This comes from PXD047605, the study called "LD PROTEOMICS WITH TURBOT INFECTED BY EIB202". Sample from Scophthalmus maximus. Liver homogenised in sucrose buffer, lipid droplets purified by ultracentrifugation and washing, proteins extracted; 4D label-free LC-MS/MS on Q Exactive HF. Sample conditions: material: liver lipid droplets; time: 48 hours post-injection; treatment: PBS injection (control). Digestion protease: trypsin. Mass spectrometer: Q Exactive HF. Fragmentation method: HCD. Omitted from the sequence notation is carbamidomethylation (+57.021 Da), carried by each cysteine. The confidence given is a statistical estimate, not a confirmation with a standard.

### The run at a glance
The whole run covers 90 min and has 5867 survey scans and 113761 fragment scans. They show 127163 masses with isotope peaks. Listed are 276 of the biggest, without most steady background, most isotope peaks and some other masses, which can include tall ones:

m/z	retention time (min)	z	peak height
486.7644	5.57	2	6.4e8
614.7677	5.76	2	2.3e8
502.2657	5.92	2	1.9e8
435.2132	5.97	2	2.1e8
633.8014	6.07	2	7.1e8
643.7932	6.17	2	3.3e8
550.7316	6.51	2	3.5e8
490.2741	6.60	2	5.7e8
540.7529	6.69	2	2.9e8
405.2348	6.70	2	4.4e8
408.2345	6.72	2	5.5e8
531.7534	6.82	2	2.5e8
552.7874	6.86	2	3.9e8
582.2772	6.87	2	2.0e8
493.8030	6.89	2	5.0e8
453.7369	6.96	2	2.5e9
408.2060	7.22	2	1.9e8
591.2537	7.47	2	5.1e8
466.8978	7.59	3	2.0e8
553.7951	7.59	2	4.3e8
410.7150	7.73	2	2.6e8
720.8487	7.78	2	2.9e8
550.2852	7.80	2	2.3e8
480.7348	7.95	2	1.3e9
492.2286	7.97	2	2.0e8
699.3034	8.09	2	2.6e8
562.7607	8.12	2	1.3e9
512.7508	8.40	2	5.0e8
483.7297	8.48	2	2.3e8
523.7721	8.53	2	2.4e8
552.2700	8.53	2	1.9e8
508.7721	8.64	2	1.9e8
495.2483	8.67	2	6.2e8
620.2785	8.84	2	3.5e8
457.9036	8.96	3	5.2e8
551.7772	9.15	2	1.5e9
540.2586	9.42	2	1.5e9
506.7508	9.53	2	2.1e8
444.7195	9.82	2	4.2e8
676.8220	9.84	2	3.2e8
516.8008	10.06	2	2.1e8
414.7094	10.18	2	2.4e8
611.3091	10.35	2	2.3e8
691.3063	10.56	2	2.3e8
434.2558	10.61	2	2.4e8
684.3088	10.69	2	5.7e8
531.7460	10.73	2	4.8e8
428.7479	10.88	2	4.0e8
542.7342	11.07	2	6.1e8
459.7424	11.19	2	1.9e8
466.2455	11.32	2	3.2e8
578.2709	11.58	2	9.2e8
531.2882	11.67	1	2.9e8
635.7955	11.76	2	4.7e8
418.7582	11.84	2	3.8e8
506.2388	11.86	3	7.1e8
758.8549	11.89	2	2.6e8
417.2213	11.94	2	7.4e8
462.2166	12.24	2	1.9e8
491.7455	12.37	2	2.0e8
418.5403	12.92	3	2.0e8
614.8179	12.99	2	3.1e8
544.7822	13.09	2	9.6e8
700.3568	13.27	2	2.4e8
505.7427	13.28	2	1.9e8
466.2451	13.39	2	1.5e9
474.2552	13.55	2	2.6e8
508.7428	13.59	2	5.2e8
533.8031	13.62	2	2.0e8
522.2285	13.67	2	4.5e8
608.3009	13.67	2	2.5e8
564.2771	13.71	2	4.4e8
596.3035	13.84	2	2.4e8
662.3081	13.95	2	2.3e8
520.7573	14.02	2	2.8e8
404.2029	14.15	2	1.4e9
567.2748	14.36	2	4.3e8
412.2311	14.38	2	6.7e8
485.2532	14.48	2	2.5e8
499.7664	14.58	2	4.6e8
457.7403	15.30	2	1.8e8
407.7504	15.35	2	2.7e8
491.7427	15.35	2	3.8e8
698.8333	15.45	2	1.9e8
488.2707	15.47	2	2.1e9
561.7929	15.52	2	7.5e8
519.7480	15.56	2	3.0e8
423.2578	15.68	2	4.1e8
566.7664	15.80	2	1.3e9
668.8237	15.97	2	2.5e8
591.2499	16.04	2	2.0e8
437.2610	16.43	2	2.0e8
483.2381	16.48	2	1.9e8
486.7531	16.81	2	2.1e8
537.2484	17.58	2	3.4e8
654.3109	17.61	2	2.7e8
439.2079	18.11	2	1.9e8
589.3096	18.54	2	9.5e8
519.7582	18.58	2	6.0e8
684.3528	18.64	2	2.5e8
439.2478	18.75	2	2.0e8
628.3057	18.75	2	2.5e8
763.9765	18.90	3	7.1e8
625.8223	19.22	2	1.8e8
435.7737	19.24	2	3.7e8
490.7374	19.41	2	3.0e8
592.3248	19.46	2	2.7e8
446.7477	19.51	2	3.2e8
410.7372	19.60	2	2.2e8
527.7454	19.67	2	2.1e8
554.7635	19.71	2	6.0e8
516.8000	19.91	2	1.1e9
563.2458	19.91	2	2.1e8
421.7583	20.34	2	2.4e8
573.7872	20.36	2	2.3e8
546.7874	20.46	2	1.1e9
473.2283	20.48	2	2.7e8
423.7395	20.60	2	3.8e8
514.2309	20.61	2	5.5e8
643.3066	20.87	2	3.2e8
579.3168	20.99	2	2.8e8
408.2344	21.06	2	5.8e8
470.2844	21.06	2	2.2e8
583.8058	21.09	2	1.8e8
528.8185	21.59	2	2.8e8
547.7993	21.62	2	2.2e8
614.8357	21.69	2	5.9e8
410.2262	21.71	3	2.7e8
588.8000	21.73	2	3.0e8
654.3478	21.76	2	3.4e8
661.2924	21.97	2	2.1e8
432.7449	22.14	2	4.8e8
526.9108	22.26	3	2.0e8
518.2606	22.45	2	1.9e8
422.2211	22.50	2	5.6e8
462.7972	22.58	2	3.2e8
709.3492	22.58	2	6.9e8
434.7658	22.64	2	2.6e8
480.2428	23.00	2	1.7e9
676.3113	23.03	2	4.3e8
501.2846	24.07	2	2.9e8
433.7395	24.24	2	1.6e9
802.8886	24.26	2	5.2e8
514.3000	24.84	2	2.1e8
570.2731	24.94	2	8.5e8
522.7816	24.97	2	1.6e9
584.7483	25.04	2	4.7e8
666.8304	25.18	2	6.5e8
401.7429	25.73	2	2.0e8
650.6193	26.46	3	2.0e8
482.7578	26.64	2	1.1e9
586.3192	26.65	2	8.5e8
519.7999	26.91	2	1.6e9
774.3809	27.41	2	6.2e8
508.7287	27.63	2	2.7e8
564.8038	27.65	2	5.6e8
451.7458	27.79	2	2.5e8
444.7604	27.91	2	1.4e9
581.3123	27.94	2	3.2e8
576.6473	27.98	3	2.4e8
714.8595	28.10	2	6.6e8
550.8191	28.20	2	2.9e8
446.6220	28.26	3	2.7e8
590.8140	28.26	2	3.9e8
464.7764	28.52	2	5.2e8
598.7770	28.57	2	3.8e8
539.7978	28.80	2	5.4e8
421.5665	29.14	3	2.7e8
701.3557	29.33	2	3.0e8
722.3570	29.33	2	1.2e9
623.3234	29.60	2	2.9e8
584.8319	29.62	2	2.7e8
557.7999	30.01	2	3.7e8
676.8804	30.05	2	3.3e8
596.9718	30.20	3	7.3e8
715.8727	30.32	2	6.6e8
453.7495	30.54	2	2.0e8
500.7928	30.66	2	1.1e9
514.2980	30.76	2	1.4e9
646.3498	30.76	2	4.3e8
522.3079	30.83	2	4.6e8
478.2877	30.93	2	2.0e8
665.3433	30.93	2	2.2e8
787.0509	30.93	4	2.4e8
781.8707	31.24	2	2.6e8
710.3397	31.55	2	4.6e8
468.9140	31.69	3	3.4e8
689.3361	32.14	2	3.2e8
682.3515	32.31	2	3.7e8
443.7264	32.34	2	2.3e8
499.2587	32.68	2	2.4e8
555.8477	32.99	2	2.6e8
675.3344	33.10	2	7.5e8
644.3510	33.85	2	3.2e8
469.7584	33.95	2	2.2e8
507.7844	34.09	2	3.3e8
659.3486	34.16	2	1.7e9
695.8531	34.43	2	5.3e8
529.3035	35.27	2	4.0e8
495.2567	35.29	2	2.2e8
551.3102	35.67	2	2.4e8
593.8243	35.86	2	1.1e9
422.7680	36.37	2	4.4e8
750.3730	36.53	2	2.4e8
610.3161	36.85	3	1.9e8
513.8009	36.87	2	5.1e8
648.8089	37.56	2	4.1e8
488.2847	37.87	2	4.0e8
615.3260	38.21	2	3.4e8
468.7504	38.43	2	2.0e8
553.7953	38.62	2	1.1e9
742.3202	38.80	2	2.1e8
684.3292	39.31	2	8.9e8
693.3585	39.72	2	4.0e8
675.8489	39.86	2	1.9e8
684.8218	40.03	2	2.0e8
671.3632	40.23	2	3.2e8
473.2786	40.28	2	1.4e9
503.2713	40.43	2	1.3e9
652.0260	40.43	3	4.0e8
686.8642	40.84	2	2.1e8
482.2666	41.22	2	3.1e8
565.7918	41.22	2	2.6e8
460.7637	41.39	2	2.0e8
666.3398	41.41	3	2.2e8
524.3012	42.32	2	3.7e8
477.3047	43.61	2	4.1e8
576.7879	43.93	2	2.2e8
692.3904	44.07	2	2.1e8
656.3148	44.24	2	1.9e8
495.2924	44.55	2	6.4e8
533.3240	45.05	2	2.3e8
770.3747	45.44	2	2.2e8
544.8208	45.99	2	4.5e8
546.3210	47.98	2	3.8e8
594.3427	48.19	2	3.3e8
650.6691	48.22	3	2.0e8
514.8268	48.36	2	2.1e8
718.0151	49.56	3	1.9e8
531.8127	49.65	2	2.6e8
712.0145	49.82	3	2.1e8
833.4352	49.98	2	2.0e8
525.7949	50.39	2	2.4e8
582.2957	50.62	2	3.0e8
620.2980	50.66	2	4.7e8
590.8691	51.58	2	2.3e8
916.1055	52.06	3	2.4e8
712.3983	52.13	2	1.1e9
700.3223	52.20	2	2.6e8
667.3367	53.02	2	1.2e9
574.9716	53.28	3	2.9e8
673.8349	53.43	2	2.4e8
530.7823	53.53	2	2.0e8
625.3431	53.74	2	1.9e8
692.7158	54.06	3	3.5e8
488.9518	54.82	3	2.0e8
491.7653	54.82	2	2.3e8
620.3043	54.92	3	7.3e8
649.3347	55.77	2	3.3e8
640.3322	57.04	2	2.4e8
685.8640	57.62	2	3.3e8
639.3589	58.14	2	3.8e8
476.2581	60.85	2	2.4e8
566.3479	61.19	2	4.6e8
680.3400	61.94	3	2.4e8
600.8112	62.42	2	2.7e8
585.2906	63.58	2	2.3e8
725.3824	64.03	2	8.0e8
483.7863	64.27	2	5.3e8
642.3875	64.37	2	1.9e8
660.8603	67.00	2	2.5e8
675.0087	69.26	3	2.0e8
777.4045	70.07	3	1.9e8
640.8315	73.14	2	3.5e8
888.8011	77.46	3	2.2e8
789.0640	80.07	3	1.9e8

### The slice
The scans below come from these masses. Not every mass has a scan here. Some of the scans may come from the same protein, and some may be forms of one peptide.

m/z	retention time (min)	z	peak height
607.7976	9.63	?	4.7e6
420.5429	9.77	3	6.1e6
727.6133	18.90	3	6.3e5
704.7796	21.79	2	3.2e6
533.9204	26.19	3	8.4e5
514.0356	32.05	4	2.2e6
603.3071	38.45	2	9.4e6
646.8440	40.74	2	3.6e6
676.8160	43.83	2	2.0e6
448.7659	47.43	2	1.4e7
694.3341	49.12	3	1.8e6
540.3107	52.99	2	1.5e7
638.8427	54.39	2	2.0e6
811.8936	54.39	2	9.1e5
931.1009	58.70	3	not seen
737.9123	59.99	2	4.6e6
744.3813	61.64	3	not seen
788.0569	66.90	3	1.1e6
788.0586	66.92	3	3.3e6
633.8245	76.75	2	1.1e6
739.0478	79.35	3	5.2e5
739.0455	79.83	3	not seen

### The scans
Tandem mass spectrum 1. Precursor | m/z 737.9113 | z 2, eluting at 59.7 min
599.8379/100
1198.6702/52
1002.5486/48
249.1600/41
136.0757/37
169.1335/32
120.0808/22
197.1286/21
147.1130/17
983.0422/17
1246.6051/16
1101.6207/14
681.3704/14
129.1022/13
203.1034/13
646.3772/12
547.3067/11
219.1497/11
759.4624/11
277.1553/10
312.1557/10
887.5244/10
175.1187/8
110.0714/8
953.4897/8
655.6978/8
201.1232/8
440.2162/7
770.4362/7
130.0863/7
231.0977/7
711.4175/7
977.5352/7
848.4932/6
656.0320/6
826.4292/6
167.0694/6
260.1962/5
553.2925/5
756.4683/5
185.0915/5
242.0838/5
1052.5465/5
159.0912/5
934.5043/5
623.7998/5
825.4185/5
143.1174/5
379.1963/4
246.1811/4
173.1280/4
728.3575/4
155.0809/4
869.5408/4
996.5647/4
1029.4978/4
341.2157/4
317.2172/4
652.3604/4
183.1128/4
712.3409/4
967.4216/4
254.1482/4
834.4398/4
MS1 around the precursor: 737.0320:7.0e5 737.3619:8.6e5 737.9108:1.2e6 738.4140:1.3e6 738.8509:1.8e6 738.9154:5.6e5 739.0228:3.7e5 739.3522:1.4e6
Identified fragments: 147.1130 y_1; 246.1811 y_2; 317.2172 y_3; 547.3067 y_5; 646.3772 y_6; 759.4624 y_7; 887.5244 y_8; 1002.5486 y_9; 1101.6207 y_10; 1198.6702 y_11; 599.8379 y_11++; 681.3704 y_12++; 277.1553 b_2; 129.1022 y_1-H2O; 130.0863 y_1-NH3; 249.1600 a_2; 169.1335 internal PV-CO; 173.1280 internal VT-CO; 183.1128 internal VT-H2O; 197.1286 internal PV; 201.1232 internal VT; 203.1034 internal TE-CO; 231.0977 internal TE; 312.1557 internal PVD; 440.2162 internal PVDQ; 136.0757 immonium Y
Match: IYPVDQLVTEAVK (very high)
Source protein: Enoyl-CoA hydratase, mitochondrial (F2P81_020174, A0A6A4RZD9)

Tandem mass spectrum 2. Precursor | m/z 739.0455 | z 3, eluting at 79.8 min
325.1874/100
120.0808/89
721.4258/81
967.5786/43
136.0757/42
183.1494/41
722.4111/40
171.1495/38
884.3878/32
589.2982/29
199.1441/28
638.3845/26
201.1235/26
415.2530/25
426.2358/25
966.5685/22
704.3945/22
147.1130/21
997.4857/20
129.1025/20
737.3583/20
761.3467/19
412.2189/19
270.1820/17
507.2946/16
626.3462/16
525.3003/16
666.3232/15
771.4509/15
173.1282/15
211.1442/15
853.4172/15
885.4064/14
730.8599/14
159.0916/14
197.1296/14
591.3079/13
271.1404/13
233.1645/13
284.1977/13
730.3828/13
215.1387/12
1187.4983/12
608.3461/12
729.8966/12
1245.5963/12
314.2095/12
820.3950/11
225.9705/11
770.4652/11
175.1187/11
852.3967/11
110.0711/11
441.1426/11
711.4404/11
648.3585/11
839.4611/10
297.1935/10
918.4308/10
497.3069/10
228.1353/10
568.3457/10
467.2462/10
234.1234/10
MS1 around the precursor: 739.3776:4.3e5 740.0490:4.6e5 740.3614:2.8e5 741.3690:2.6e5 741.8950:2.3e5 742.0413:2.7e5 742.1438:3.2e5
Identified fragments: 147.1130 y_1; 666.3232 y_5; 737.3583 y_6; 884.3878 y_7; 997.4857 y_8; 1245.5963 y_10; 199.1441 b_2; 270.1820 b_3; 568.3457 b_6; 129.1025 y_1-H2O; 820.3950 y_7-CH4SO; 171.1495 a_2; 271.1404 internal AAQ; 120.0808 immonium F; 136.0757 immonium Y
Match: VVAAQVASMITFLM(+15.99)ANYNQK (high)
Source protein: Triacylglycerol lipase (SMAX5B_008514, A0A2U9CD14)

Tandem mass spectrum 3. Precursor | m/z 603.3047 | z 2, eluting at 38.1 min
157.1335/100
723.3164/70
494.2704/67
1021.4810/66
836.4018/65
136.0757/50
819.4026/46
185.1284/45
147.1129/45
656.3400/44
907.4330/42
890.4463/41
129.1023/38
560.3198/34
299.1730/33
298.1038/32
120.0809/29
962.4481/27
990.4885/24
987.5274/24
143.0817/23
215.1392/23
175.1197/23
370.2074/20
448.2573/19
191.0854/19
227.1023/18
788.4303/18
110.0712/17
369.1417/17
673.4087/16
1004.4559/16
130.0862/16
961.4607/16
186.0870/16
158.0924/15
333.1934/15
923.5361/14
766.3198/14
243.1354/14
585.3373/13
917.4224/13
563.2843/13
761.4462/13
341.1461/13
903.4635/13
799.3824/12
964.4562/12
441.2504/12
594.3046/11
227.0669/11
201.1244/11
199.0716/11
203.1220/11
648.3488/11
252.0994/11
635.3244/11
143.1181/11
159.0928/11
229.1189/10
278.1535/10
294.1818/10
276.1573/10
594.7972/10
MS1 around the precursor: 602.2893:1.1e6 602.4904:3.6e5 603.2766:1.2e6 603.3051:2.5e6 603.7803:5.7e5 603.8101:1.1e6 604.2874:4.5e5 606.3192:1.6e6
Identified fragments: 147.1129 y_1; 278.1535 y_2; 448.2573 y_4; 563.2843 y_5; 723.3164 y_6; 836.4018 y_7; 907.4330 y_8; 1021.4810 y_9; 185.1284 b_2; 299.1730 b_3; 370.2074 b_4; 129.1023 y_1-H2O; 130.0862 y_1-NH3; 1004.4559 y_9-NH3; 157.1335 a_2; 594.3046 parent-H2O++; 594.7972 parent-NH3++
Match: ALNALCDGLMK (very high)
Source protein: Enoyl-CoA hydratase, mitochondrial (F2P81_020174, A0A6A4RZD9)

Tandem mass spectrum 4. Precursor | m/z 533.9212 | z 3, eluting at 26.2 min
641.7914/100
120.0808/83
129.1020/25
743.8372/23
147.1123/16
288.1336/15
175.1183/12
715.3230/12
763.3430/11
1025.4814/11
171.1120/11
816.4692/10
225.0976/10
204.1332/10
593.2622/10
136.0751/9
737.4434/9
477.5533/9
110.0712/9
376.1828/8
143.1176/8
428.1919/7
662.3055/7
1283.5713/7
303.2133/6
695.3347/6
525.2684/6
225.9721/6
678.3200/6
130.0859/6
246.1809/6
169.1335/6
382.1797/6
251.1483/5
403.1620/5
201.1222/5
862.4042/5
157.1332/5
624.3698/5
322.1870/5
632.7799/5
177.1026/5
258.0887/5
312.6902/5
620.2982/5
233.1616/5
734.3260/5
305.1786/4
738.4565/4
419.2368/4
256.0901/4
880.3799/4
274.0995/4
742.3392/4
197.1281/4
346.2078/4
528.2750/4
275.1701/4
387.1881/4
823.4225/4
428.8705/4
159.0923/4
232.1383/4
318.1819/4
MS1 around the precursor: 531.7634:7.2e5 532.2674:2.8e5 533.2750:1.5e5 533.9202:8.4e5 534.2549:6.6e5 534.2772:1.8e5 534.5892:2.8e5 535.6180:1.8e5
Identified fragments: 147.1123 y_1; 204.1332 y_2; 275.1701 y_3; 346.2078 y_4; 695.3347 y_7; 823.4225 y_8; 1025.4814 y_10; 593.2622 y_11++; 641.7914 y_12++; 428.1919 y_12+++; 715.3230 y_13++; 743.8372 y_14++; 171.1120 b_2; 318.1819 b_3; 662.3055 b_6; 129.1020 y_1-H2O; 130.0859 y_1-NH3; 632.7799 y_12-H2O++; 143.1176 a_2; 258.0887 internal PC; 120.0808 immonium F
Match: LGFPCSDKDSFAAGK (very high)
Source protein: Triacylglycerol lipase (SMAX5B_008514, A0A2U9CD14)

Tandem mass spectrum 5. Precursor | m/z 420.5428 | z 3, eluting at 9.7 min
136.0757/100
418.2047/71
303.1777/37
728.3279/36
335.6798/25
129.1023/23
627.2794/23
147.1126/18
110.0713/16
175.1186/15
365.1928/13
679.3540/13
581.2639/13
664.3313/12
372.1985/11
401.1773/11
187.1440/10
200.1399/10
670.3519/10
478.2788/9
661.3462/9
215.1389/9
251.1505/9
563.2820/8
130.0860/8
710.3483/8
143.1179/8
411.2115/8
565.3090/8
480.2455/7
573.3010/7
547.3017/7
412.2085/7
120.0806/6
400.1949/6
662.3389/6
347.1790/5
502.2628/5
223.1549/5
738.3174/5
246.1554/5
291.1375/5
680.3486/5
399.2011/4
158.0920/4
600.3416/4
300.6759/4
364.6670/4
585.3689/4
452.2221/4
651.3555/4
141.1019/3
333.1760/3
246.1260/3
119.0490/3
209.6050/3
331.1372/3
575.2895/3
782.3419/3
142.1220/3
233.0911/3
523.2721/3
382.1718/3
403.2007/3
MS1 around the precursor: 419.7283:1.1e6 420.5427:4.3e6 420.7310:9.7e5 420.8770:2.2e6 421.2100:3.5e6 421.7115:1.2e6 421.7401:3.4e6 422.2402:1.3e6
Identified fragments: 175.1186 y_1; 246.1554 y_2; 303.1777 y_3; 418.2047 y_4; 209.6050 y_4++; 581.2639 y_5; 291.1375 y_5++; 782.3419 y_7; 365.1928 b_3; 478.2788 b_4; 565.3090 b_5; 679.3540 b_6; 158.0920 y_1-NH3; 400.1949 y_4-H2O; 401.1773 y_4-NH3; 347.1790 b_3-H2O; 547.3017 b_5-H2O; 661.3462 b_6-H2O; 200.1399 a_2; 651.3555 a_6; 223.1549 internal IH-CO; 251.1505 internal IH; 452.2221 internal HISN; 110.0713 immonium H; 136.0757 immonium Y
Match: NIHISNYN(+0.98)GAR (very high)
Source protein: Triacylglycerol lipase (SMAX5B_008514, A0A2U9CD14)

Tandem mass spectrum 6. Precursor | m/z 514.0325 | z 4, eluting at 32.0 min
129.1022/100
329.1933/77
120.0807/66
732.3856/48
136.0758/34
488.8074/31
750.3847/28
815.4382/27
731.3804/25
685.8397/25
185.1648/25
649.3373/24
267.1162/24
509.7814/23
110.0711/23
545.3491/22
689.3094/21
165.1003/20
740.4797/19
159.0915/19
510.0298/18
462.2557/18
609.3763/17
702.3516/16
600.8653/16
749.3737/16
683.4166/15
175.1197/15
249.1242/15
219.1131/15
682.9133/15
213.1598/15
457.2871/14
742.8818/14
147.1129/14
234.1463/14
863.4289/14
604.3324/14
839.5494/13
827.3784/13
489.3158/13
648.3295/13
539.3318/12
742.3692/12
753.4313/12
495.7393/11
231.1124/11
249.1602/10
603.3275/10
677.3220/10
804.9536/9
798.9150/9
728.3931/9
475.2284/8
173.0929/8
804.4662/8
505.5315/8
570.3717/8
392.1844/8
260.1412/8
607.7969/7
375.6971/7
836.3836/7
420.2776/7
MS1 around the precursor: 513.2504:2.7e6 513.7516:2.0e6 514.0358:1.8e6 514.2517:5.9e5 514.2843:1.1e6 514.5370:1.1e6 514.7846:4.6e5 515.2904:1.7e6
Identified fragments: 175.1197 y_1; 329.1933 y_3; 165.1003 y_3++; 457.2871 y_4; 570.3717 y_5; 740.4797 y_7; 839.5494 y_8; 420.2776 y_8++; 488.8074 y_9++; 545.3491 y_10++; 609.3763 y_11++; 682.9133 y_12++; 804.4662 y_14++; 173.0929 b_3++; 689.3094 b_6; 836.3836 b_7; 607.7969 b_10++; 685.8397 b_12++; 742.3692 b_13++; 798.9150 b_14++; 600.8653 y_11-NH3++; 648.3295 b_11-H2O++; 677.3220 b_12-NH3++; 509.7814 parent-NH3++++; 110.0711 immonium H; 120.0807 immonium F; 510.0298 parent-NH3++++ iso1; 683.4166 y_12++ iso1
Match: KDTTNEFQLHVGILKPGR (high)
Source protein: Triacylglycerol lipase (SMAX5B_008514, A0A2U9CD14)

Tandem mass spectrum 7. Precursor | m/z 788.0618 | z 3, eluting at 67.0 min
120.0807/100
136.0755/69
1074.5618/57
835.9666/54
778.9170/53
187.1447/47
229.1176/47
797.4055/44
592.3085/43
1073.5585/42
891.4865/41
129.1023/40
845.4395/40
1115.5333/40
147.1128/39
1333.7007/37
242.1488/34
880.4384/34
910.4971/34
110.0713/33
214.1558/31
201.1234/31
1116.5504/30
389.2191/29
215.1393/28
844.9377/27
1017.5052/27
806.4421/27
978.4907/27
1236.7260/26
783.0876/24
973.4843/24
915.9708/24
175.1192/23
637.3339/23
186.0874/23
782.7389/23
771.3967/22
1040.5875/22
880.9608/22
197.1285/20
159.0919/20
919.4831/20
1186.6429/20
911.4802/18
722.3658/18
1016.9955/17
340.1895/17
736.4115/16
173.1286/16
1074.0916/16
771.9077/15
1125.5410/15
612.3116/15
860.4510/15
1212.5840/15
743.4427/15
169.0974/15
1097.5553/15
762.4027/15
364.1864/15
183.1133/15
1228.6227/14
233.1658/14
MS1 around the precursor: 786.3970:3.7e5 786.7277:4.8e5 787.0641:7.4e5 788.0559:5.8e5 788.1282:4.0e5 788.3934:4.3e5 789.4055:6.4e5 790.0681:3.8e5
Identified fragments: 147.1128 y_1; 592.3085 y_5; 762.4027 y_7; 978.4907 y_9; 1115.5333 y_10; 1228.6227 y_11; 771.3967 y_14++; 844.9377 y_15++; 880.4384 y_16++; 915.9708 y_17++; 973.4843 y_18++; 1016.9955 y_19++; 229.1176 b_2; 129.1023 y_1-H2O; 1097.5553 y_10-H2O; 201.1234 a_2; 389.2191 internal AAFV; 110.0713 immonium H; 120.0807 immonium F; 845.4395 y_15++ iso1; 1017.5052 y_19++ iso1
Match: LDTSDAAFVDVIHTDGLPFNSK (high)
Source protein: Triacylglycerol lipase (SMAX5B_008514, A0A2U9CD14)

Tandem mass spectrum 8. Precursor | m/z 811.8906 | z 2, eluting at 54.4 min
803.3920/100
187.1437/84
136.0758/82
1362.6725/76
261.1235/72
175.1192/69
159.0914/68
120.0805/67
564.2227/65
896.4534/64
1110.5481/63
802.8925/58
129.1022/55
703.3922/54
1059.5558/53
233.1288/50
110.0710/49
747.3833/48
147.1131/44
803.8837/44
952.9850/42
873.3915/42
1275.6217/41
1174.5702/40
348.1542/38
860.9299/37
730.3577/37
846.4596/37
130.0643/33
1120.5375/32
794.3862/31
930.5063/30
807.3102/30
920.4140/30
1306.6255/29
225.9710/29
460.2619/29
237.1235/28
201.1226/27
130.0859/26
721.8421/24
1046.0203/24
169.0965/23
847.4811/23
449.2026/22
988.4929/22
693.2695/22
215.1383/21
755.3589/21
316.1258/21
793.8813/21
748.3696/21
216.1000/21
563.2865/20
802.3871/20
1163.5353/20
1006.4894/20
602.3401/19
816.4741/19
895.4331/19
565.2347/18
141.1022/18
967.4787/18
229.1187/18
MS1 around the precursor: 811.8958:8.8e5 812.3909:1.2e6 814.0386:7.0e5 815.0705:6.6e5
Identified fragments: 147.1131 y_1; 563.2865 y_4; 846.4596 y_7; 1006.4894 y_8; 1120.5375 y_9; 1306.6255 y_11; 316.1258 b_2; 129.1022 y_1-H2O; 130.0859 y_1-NH3; 988.4929 y_8-H2O; 802.3871 parent-H2O++; 159.0914 immonium W; 802.8925 parent-H2O++ iso1; 803.3920 parent-H2O++ iso2
Match: WESVNCIAVEWTK selected as M+1 (moderate)
Source protein: Triacylglycerol lipase (SMAX5B_008514, A0A2U9CD14), if the peptide is right

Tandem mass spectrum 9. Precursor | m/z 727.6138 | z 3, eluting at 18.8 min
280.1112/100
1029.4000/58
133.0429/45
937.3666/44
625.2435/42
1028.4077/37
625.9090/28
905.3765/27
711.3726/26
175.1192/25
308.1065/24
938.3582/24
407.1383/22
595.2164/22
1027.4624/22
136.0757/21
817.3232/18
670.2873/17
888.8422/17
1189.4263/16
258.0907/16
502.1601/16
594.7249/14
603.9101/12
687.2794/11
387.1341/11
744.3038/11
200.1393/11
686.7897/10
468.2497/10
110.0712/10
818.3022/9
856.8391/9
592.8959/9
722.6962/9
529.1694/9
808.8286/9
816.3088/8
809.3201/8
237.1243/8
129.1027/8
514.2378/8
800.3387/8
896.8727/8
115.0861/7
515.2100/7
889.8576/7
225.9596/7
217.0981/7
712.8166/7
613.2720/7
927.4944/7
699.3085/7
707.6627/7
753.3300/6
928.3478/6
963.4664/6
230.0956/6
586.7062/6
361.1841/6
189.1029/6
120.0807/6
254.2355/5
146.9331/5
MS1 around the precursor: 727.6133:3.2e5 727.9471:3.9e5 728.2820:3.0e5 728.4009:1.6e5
Identified fragments: 175.1192 y_1; 361.1841 y_3; 613.2720 y_5; 670.2873 y_6; 817.3232 y_7; 1027.4624 y_9; 514.2378 y_9++; 686.7897 y_12++; 744.3038 y_13++; 808.8286 y_14++; 888.8422 y_15++; 592.8959 y_15+++; 937.3666 y_16++; 625.2435 y_16+++; 308.1065 b_2; 230.0956 y_4-NH3++; 753.3300 y_7-CH4SO; 963.4664 y_9-CH4SO; 856.8391 y_15-CH4SO++; 133.0429 a_1; 280.1112 a_2; 387.1341 internal PCE; 502.1601 internal PCEN(+0.98); 110.0712 immonium H; 120.0807 immonium F
Match: CFPCEN(+0.98)GQCPLM(+15.99)GHDADR (very high)
Source protein: Triacylglycerol lipase (SMAX5B_008514, A0A2U9CD14)

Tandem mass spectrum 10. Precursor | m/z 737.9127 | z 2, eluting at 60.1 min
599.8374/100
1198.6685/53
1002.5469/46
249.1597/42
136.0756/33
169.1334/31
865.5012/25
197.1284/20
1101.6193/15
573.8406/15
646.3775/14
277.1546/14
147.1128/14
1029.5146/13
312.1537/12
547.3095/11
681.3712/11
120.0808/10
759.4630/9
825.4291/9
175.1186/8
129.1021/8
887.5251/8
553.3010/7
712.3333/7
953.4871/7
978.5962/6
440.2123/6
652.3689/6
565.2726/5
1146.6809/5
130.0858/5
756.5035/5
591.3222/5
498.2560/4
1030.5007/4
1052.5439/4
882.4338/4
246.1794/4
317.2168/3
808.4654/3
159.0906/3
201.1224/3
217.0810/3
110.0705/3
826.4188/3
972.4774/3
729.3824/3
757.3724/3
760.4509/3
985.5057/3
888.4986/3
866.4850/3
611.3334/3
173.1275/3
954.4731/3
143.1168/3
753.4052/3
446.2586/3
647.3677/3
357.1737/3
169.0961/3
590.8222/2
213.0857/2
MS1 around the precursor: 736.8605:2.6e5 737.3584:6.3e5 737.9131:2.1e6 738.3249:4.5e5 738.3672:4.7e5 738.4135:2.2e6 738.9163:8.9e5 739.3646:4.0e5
The same precursor as scan 1 and at about the same time. Shared peaks include scan 1's y_6, y_7, y_8, y_9, y_10, y_11, y_11++ and y_12++.
Identified fragments: 147.1128 y_1; 246.1794 y_2; 317.2168 y_3; 446.2586 y_4; 547.3095 y_5; 646.3775 y_6; 759.4630 y_7; 887.5251 y_8; 1002.5469 y_9; 1101.6193 y_10; 1198.6685 y_11; 599.8374 y_11++; 681.3712 y_12++; 277.1546 b_2; 129.1021 y_1-H2O; 130.0858 y_1-NH3; 591.3222 y_11-NH3++; 249.1597 a_2; 169.1334 internal PV-CO; 173.1275 internal VT-CO; 197.1284 internal PV; 201.1224 internal VT; 312.1537 internal PVD; 440.2123 internal PVDQ; 553.3010 internal PVDQL; 652.3689 internal PVDQLV; 136.0756 immonium Y
Match: IYPVDQLVTEAVK (very high)
Source protein: Enoyl-CoA hydratase, mitochondrial (F2P81_020174, A0A6A4RZD9)

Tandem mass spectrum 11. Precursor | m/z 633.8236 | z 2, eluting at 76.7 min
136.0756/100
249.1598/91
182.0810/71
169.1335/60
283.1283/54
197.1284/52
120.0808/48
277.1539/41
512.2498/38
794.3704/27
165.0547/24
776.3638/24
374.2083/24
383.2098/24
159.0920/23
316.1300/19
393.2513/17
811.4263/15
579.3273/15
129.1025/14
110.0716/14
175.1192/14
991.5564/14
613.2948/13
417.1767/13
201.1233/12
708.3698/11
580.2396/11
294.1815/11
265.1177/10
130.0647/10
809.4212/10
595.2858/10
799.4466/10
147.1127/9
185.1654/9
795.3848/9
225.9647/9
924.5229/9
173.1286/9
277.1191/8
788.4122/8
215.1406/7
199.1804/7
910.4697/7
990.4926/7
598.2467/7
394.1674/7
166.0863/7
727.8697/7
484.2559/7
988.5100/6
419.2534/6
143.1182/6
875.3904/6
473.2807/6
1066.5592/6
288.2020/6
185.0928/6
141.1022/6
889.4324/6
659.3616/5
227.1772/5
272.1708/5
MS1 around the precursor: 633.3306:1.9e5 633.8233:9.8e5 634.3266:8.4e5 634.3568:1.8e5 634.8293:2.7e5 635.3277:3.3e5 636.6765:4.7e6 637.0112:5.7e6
Identified fragments: 182.0810 y_1; 283.1283 y_2; 598.2467 y_4; 794.3704 y_6; 990.4926 y_8; 277.1539 b_2; 374.2083 b_3; 265.1177 y_2-H2O; 580.2396 y_4-H2O; 776.3638 y_6-H2O; 249.1598 a_2; 169.1335 internal PV-CO; 197.1284 internal PV; 294.1815 internal PVP; 316.1300 internal WE; 383.2098 internal PVW; 393.2513 internal PVPV; 417.1767 internal WET; 512.2498 internal PVWE; 579.3273 internal PVPVW; 613.2948 internal PVWET; 708.3698 internal PVPVWE; 136.0756 immonium Y; 159.0920 immonium W
Match: YLPVPVWETY (very high)
Source protein: Enoyl-CoA hydratase, mitochondrial (F2P81_020174, A0A6A4RZD9)

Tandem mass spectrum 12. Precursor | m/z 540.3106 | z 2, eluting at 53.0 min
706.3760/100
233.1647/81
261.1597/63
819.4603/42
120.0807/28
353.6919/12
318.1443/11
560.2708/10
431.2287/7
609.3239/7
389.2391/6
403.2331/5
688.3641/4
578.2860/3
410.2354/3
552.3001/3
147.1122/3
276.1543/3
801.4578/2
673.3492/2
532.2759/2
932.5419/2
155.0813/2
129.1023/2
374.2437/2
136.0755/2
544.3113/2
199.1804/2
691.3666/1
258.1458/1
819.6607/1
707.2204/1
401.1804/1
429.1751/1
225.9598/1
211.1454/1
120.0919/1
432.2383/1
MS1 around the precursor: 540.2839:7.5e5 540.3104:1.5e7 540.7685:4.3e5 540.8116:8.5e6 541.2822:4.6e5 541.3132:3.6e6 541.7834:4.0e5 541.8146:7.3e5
Identified fragments: 147.1122 y_1; 276.1543 y_2; 389.2391 y_3; 552.3001 y_4; 609.3239 y_5; 706.3760 y_6; 353.6919 y_6++; 819.4603 y_7; 410.2354 y_7++; 932.5419 y_8; 261.1597 b_2; 374.2437 b_3; 129.1023 y_1-H2O; 258.1458 y_2-H2O; 688.3641 y_6-H2O; 233.1647 a_2; 155.0813 internal PG; 211.1454 internal IP; 318.1443 internal PGY; 431.2287 internal IPGY; 560.2708 internal PGYLE; 120.0807 immonium F; 136.0755 immonium Y
Match: FIIPGYLEK (very high)
Source protein: Triacylglycerol lipase (SMAX5B_008514, A0A2U9CD14)

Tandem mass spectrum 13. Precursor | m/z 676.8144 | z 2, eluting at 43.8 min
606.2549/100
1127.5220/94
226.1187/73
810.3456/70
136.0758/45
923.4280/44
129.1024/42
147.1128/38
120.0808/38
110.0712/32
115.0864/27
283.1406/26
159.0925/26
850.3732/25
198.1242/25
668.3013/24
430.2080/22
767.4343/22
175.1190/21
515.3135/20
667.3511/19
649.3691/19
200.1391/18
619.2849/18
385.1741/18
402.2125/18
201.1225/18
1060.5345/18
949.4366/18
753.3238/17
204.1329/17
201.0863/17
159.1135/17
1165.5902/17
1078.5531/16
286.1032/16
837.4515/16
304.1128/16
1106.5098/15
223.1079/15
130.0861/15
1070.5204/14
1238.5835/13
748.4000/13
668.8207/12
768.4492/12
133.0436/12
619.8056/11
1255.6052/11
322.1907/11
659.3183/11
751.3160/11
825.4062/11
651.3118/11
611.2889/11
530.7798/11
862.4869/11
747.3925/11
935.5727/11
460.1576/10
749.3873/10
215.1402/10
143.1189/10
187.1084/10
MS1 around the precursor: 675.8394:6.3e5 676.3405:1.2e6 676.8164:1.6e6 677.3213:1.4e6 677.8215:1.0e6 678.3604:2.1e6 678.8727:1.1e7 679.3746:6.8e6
Identified fragments: 147.1128 y_1; 606.2549 y_5; 753.3238 y_6; 810.3456 y_7; 923.4280 y_8; 1127.5220 y_10; 226.1187 b_2; 283.1406 b_3; 430.2080 b_4; 129.1024 y_1-H2O; 130.0861 y_1-NH3; 619.2849 y_11-H2O++; 198.1242 a_2; 402.2125 a_4; 668.3013 parent-NH3++; 120.0808 immonium F; 133.0436 immonium C(cam)
Match: PQGFLGFPCSDK (high)
Source protein: Triacylglycerol lipase (SMAX5B_008514, A0A2U9CD14)

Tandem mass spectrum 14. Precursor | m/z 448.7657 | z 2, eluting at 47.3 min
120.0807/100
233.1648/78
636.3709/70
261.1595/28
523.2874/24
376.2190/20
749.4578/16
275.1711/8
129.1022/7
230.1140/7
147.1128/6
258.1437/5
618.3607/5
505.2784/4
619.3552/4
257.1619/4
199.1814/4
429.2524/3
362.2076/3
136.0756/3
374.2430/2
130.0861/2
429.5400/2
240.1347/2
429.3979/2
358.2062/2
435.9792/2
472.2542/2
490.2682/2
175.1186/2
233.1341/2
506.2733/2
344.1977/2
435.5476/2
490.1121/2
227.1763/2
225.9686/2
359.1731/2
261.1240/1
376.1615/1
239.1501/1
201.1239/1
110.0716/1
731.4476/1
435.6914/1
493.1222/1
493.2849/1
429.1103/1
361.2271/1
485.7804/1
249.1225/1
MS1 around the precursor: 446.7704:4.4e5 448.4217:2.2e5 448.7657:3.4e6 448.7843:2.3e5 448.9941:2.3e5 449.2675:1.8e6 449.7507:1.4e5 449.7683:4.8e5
Identified fragments: 147.1128 y_1; 275.1711 y_2; 376.2190 y_3; 523.2874 y_4; 636.3709 y_5; 749.4578 y_6; 261.1595 b_2; 374.2430 b_3; 129.1022 y_1-H2O; 130.0861 y_1-NH3; 257.1619 y_2-H2O; 258.1437 y_2-NH3; 358.2062 y_3-H2O; 505.2784 y_4-H2O; 618.3607 y_5-H2O; 731.4476 y_6-H2O; 233.1648 a_2; 199.1814 internal LL-CO; 227.1763 internal LL; 230.1140 internal TQ; 249.1225 internal FT; 344.1977 internal LFT-H2O; 362.2076 internal LFT; 490.2682 internal LFTQ; 120.0807 immonium F
Match: FLLFTQK (very high)
Source protein: Triacylglycerol lipase (SMAX5B_008514, A0A2U9CD14)

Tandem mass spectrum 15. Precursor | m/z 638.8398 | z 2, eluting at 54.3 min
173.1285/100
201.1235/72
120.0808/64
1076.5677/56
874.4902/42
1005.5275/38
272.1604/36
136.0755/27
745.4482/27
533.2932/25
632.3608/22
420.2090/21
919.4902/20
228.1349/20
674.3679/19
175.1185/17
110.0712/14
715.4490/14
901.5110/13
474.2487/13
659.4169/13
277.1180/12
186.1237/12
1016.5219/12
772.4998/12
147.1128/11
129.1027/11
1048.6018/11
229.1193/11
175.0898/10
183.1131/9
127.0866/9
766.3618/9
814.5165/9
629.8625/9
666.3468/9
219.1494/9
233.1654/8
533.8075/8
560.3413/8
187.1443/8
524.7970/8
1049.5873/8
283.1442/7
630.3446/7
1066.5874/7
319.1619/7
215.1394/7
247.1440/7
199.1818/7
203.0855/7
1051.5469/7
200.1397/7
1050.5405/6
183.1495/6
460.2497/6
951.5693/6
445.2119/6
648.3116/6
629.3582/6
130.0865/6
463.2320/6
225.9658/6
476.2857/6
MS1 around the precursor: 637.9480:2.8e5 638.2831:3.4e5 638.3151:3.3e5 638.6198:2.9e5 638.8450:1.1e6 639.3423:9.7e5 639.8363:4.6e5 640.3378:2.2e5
Identified fragments: 147.1128 y_1; 319.1619 y_3; 420.2090 y_4; 533.2932 y_5; 632.3608 y_6; 745.4482 y_7; 874.4902 y_8; 1005.5275 y_9; 1076.5677 y_10; 201.1235 b_2; 272.1604 b_3; 129.1027 y_1-H2O; 130.0865 y_1-NH3; 183.1131 b_2-H2O; 173.1285 a_2; 175.0898 internal AM-CO; 187.1443 internal LT-CO; 203.0855 internal AM; 215.1394 internal LT; 445.2119 internal LAME
Match: SLAMELVLTGDK (high)
Source protein: Enoyl-CoA hydratase, mitochondrial (F2P81_020174, A0A6A4RZD9)

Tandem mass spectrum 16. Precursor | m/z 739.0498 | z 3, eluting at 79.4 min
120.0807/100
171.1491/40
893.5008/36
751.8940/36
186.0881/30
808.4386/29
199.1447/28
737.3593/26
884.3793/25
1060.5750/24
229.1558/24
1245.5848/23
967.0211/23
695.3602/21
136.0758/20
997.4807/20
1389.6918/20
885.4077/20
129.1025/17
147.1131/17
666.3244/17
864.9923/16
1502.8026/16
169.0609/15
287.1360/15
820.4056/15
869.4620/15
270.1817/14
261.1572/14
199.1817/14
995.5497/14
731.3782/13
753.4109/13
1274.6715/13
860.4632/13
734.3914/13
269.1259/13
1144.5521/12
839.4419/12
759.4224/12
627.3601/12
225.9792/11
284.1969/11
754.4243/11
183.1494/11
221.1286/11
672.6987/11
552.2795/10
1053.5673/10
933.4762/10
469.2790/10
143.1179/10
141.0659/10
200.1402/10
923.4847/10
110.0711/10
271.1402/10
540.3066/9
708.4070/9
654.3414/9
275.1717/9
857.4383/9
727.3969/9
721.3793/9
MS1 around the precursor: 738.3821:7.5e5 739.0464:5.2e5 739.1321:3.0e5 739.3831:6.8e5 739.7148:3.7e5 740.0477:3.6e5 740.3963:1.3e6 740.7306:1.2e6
The same precursor as scan 2 and at about the same time. The peaks in common include that scan's b_2, b_3, y_1, y_5, y_6, y_8 and y_10.
Identified fragments: 147.1131 y_1; 275.1717 y_2; 552.2795 y_4; 666.3244 y_5; 737.3593 y_6; 997.4807 y_8; 1144.5521 y_9; 1245.5848 y_10; 199.1447 b_2; 270.1817 b_3; 469.2790 b_5; 129.1025 y_1-H2O; 933.4762 y_8-CH4SO; 708.4070 b_8-H2O; 839.4419 b_9-H2O; 171.1491 a_2; 271.1402 internal AAQ; 120.0807 immonium F; 136.0758 immonium Y
Match: VVAAQVASMITFLM(+15.99)ANYNQK (very high)
Source protein: Triacylglycerol lipase (SMAX5B_008514, A0A2U9CD14)

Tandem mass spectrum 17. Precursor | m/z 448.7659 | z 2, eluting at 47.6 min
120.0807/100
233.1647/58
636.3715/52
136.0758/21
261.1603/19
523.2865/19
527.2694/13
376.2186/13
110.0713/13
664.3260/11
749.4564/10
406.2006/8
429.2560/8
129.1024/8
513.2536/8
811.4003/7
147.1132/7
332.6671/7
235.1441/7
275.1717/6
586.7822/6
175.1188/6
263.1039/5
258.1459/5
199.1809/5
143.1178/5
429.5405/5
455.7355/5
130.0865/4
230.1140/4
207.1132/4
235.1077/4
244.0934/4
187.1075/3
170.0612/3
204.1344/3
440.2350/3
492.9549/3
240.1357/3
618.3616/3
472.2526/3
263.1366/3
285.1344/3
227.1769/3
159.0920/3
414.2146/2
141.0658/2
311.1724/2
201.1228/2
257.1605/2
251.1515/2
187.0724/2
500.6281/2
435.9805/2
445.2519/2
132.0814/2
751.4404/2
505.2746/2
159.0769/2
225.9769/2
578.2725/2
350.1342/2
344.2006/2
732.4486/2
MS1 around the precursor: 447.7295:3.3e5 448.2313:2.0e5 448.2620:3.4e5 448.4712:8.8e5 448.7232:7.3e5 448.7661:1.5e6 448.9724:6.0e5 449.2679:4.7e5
Same precursor as scan 14 and at about the same time. Recurring here: that scan's b_2, y_1, y_2, y_3, y_4, y_5 and y_6.
Identified fragments: 147.1132 y_1; 275.1717 y_2; 376.2186 y_3; 523.2865 y_4; 636.3715 y_5; 749.4564 y_6; 261.1603 b_2; 129.1024 y_1-H2O; 130.0865 y_1-NH3; 257.1605 y_2-H2O; 258.1459 y_2-NH3; 505.2746 y_4-H2O; 618.3616 y_5-H2O; 233.1647 a_2; 199.1809 internal LL-CO; 227.1769 internal LL; 230.1140 internal TQ; 120.0807 immonium F
Match: FLLFTQK (very high)
Source protein: Triacylglycerol lipase (SMAX5B_008514, A0A2U9CD14)
Apparently also in the isolation window: VYADGIFDVFHSGHAR, 4+, precursor 448.47. Ions: 175.1188 y_1; 440.2350 y_4; 527.2694 y_5; 664.3260 y_6; 811.4003 y_7

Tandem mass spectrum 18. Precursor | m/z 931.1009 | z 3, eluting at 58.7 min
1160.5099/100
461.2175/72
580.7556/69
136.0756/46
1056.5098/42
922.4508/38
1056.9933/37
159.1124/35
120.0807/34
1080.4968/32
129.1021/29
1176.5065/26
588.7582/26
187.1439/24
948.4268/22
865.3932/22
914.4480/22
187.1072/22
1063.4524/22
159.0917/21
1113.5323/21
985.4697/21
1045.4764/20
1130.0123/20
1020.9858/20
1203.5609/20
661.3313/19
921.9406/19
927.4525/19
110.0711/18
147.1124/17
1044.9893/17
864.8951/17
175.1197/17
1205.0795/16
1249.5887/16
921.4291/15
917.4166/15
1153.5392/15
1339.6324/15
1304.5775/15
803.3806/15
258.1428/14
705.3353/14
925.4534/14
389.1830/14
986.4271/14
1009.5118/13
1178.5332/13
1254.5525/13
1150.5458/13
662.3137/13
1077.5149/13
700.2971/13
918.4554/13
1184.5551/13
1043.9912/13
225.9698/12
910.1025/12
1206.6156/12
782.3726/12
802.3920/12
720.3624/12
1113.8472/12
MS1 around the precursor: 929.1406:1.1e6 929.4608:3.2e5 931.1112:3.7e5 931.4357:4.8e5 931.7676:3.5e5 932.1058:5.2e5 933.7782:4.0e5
Identified fragments: 147.1124 y_1; 461.2175 y_4; 705.3353 y_6; 948.4268 y_9; 1063.4524 y_10; 1160.5099 y_11; 580.7556 y_11++; 1044.9893 y_19++; 1254.5525 y_23++; 1206.6156 b_12; 661.3313 b_13++; 922.4508 b_17++; 1043.9912 b_20++; 129.1021 y_1-H2O; 782.3726 b_8-H2O; 110.0711 immonium H; 120.0807 immonium F; 136.0756 immonium Y
Match: LGLGM(+15.99)SQPVGHIDFYPN(+0.98)GGELMPGCK (high)
Source protein: Triacylglycerol lipase (SMAX5B_008514, A0A2U9CD14)

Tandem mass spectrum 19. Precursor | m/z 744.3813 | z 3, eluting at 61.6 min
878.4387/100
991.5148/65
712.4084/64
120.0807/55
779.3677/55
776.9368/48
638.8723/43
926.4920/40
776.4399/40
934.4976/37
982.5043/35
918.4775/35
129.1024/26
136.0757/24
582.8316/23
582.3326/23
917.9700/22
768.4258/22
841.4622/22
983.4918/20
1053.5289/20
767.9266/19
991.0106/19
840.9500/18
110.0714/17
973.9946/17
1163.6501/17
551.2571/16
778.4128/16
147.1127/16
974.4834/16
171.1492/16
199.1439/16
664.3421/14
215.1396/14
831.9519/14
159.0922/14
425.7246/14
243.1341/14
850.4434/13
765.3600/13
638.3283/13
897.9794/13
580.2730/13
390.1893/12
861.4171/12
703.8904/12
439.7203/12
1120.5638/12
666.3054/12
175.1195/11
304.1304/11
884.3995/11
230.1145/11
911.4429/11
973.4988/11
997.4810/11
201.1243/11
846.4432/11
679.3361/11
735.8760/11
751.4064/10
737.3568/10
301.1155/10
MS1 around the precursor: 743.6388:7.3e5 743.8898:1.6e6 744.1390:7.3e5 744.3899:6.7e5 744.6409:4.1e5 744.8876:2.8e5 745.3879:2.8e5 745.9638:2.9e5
Compared with scan 16, the neutral mass is about 15.99 Da heavier. The peaks in common include that scan's b_2, y_1, y_6 and y_8.
Identified fragments: 147.1127 y_1; 737.3568 y_6; 884.3995 y_7; 997.4810 y_8; 199.1439 b_2; 129.1024 y_1-H2O; 171.1492 a_2; 120.0807 immonium F; 136.0757 immonium Y
Match: VVAAQVASM(+15.99)ITFLM(+15.99)ANYNQK (high)
Source protein: Triacylglycerol lipase (SMAX5B_008514, A0A2U9CD14)

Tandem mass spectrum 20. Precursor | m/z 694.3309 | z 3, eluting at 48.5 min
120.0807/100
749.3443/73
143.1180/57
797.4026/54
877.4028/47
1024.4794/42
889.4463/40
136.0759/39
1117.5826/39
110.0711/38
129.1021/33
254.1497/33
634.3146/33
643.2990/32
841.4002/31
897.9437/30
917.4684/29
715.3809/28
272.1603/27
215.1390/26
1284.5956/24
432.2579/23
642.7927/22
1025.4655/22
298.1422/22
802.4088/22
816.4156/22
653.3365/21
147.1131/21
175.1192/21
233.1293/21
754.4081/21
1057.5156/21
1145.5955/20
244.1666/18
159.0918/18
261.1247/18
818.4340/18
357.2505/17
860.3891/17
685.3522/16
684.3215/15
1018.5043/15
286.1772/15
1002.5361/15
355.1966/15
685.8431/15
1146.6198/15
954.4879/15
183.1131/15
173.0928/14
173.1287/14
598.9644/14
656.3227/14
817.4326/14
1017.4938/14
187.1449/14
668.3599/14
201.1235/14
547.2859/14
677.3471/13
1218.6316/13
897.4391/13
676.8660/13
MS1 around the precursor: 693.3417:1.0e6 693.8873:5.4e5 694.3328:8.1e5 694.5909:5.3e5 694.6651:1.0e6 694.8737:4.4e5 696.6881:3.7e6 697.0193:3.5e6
Identified fragments: 175.1192 y_1; 432.2579 y_4; 547.2859 y_5; 634.3146 y_6; 749.3443 y_7; 877.4028 y_8; 1024.4794 y_9; 1284.5956 y_11; 642.7927 y_11++; 215.1390 b_2; 272.1603 b_3; 668.3599 b_7; 797.4026 b_8; 1057.5156 b_10; 860.3891 y_8-NH3; 254.1497 b_3-H2O; 187.1449 a_2; 244.1666 a_3; 233.1293 internal PY-CO; 261.1247 internal PY; 298.1422 internal PAE; 120.0807 immonium F; 136.0759 immonium Y; 643.2990 y_11++ iso1
Match: ITGLDPAEPYFQDSDASVR (very high)
Source protein: Triacylglycerol lipase (SMAX5B_008514, A0A2U9CD14)

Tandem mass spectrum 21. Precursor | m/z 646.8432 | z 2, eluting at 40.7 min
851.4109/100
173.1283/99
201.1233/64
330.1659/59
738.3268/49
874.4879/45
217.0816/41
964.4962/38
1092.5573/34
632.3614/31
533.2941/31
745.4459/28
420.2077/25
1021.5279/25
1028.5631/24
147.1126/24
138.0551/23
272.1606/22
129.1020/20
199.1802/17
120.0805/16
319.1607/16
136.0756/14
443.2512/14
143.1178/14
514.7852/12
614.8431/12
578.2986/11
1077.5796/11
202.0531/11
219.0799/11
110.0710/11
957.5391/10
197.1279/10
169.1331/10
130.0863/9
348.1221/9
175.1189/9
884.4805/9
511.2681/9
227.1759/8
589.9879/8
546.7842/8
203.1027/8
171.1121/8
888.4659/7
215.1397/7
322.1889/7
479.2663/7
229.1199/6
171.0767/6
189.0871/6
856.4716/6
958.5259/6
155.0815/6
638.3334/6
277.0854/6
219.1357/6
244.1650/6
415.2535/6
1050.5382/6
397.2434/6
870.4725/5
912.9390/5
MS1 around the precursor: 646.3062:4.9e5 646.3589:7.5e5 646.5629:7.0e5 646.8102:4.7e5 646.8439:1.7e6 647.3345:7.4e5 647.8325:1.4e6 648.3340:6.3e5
Against scan 15, this peptide measures about 16.01 Da heavier. Shared peaks include that scan's b_3, y_1, y_3, y_4, y_5, y_6, y_7 and y_8. Shifted by that mass: scan 15's y_9 to 1021.5279, y_10 to 1092.5573.
Identified fragments: 147.1126 y_1; 319.1607 y_3; 420.2077 y_4; 533.2941 y_5; 632.3614 y_6; 745.4459 y_7; 874.4879 y_8; 1021.5279 y_9; 511.2681 y_9++; 1092.5573 y_10; 546.7842 y_10++; 201.1233 b_2; 272.1606 b_3; 129.1020 y_1-H2O; 130.0863 y_1-NH3; 856.4716 y_8-H2O; 479.2663 y_9-CH4SO++; 1028.5631 y_10-CH4SO; 514.7852 y_10-CH4SO++; 173.1283 a_2; 244.1650 a_3; 614.8431 parent-CH4SO++; 638.3334 parent-NH3++; 197.1279 internal LT-H2O; 215.1397 internal LT; 219.0799 internal AM(+15.99); 277.0854 internal M(+15.99)E; 348.1221 internal AM(+15.99)E
Match: SLAM(+15.99)ELVLTGDK (very high)
Source protein: Enoyl-CoA hydratase, mitochondrial (F2P81_020174, A0A6A4RZD9)

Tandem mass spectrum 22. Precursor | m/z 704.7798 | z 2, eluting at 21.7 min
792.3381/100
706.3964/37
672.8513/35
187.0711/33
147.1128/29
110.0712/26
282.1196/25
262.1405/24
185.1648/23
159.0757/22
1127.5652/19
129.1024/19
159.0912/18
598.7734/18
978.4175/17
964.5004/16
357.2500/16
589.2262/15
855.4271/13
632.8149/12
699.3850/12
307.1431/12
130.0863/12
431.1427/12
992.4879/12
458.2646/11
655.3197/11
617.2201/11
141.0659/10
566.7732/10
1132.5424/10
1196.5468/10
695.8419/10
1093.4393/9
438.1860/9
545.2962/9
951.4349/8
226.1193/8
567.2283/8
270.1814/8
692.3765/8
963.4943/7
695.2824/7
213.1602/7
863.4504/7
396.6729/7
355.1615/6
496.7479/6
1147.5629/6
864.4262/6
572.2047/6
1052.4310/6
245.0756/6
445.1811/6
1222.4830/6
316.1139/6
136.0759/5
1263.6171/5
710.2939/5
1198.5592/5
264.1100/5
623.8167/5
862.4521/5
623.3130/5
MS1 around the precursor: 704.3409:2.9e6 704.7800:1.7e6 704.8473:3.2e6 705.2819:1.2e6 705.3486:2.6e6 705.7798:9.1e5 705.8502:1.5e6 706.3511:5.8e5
Identified fragments: 147.1128 y_1; 307.1431 y_2; 438.1860 y_3; 567.2283 y_4; 695.2824 y_5; 792.3381 y_6; 396.6729 y_6++; 978.4175 y_7; 1093.4393 y_8; 1222.4830 y_9; 187.0711 b_2; 316.1139 b_3; 431.1427 b_4; 617.2201 b_5; 129.1024 y_1-H2O; 130.0863 y_1-NH3; 159.0757 a_2; 589.2262 a_5; 355.1615 internal PQE; 159.0912 immonium W
Match: GEEDWPQEMCK (very high)
Source protein: Triacylglycerol lipase (SMAX5B_008514, A0A2U9CD14)

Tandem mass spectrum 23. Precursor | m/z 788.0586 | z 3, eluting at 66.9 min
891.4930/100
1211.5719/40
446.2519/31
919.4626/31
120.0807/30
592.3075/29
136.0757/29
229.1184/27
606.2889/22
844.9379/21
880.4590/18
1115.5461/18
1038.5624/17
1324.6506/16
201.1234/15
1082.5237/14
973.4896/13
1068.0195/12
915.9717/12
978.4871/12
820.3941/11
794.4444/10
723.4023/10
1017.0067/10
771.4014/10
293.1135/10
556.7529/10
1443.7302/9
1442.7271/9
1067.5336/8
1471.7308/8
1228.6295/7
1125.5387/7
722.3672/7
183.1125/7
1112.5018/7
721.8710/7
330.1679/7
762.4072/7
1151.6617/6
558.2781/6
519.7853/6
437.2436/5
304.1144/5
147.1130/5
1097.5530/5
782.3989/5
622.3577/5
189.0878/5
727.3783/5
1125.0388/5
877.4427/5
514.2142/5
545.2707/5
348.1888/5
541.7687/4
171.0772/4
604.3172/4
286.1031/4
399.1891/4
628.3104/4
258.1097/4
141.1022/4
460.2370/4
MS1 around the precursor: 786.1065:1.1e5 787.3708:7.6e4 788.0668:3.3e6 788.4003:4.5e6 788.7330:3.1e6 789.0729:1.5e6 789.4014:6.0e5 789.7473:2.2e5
Same precursor as scan 7 and at about the same time. Shared peaks include scan 7's y_10, y_11, y_14++, y_15++, y_16++, y_17++, y_18++ and y_19++.
Identified fragments: 147.1130 y_1; 348.1888 y_3; 592.3075 y_5; 762.4072 y_7; 877.4427 y_8; 978.4871 y_9; 1115.5461 y_10; 558.2781 y_10++; 1228.6295 y_11; 1442.7271 y_13; 721.8710 y_13++; 771.4014 y_14++; 844.9379 y_15++; 880.4590 y_16++; 915.9717 y_17++; 973.4896 y_18++; 1017.0067 y_19++; 1067.5336 y_20++; 1125.0388 y_21++; 229.1184 b_2; 330.1679 b_3; 1097.5530 y_10-H2O; 399.1891 b_4-H2O; 514.2142 b_5-H2O; 820.3941 b_16-H2O++; 201.1234 a_2; 258.1097 internal DAA; 286.1031 internal DTS-H2O; 304.1144 internal DTS; 120.0807 immonium F; 722.3672 y_13++ iso1; 1125.5387 y_21++ iso1; 1443.7302 y_13 iso1
Match: LDTSDAAFVDVIHTDGLPFNSK (very high)
Source protein: Triacylglycerol lipase (SMAX5B_008514, A0A2U9CD14)

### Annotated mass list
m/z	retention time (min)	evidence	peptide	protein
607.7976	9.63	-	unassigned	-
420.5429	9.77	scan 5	NIHISNYN(+0.98)GAR	Triacylglycerol lipase (A0A2U9CD14)
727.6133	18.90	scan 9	CFPCEN(+0.98)GQCPLM(+15.99)GHDADR	Triacylglycerol lipase (A0A2U9CD14)
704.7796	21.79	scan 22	GEEDWPQEMCK	Triacylglycerol lipase (A0A2U9CD14)
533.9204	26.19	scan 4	LGFPCSDKDSFAAGK	Triacylglycerol lipase (A0A2U9CD14)
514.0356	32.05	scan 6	KDTTNEFQLHVGILKPGR	Triacylglycerol lipase (A0A2U9CD14)
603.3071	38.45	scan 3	ALNALCDGLMK	Enoyl-CoA hydratase, mitochondrial (A0A6A4RZD9)
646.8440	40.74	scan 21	SLAM(+15.99)ELVLTGDK	Enoyl-CoA hydratase, mitochondrial (A0A6A4RZD9)
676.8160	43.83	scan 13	PQGFLGFPCSDK	Triacylglycerol lipase (A0A2U9CD14)
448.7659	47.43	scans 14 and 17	FLLFTQK	Triacylglycerol lipase (A0A2U9CD14)
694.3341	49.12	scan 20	ITGLDPAEPYFQDSDASVR	Triacylglycerol lipase (A0A2U9CD14)
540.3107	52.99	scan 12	FIIPGYLEK	Triacylglycerol lipase (A0A2U9CD14)
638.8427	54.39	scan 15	SLAMELVLTGDK	Enoyl-CoA hydratase, mitochondrial (A0A6A4RZD9)
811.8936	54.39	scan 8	WESVNCIAVEWTK selected as M+1 (uncertain)	Triacylglycerol lipase (A0A2U9CD14), if the peptide is right
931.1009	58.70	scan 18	LGLGM(+15.99)SQPVGHIDFYPN(+0.98)GGELMPGCK	Triacylglycerol lipase (A0A2U9CD14)
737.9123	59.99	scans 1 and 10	IYPVDQLVTEAVK	Enoyl-CoA hydratase, mitochondrial (A0A6A4RZD9)
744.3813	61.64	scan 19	VVAAQVASM(+15.99)ITFLM(+15.99)ANYNQK	Triacylglycerol lipase (A0A2U9CD14)
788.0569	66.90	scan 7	LDTSDAAFVDVIHTDGLPFNSK	Triacylglycerol lipase (A0A2U9CD14)
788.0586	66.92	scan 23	LDTSDAAFVDVIHTDGLPFNSK	Triacylglycerol lipase (A0A2U9CD14)
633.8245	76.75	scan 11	YLPVPVWETY	Enoyl-CoA hydratase, mitochondrial (A0A6A4RZD9)
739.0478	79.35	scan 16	VVAAQVASMITFLM(+15.99)ANYNQK	Triacylglycerol lipase (A0A2U9CD14)
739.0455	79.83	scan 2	VVAAQVASMITFLM(+15.99)ANYNQK	Triacylglycerol lipase (A0A2U9CD14)

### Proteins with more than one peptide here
- Scans 1, 3, 10, 11, 15 and 21: 4 peptides of Enoyl-CoA hydratase, mitochondrial (F2P81_020174, A0A6A4RZD9). These scans cover residues 94-104, 223-234, 249-261 and 342-351 of its 408 residues.
- Scans 2, 4, 5, 6, 7, 9, 12, 13, 14, 16, 17, 18, 19, 20, 22 and 23: 12 peptides of Triacylglycerol lipase (SMAX5B_008514, A0A2U9CD14). These scans cover residues 58-64, 76-86, 90-109, 141-160, 189-255, 293-329 and 381-398 of its 469 residues. Scan 8 may belong here too.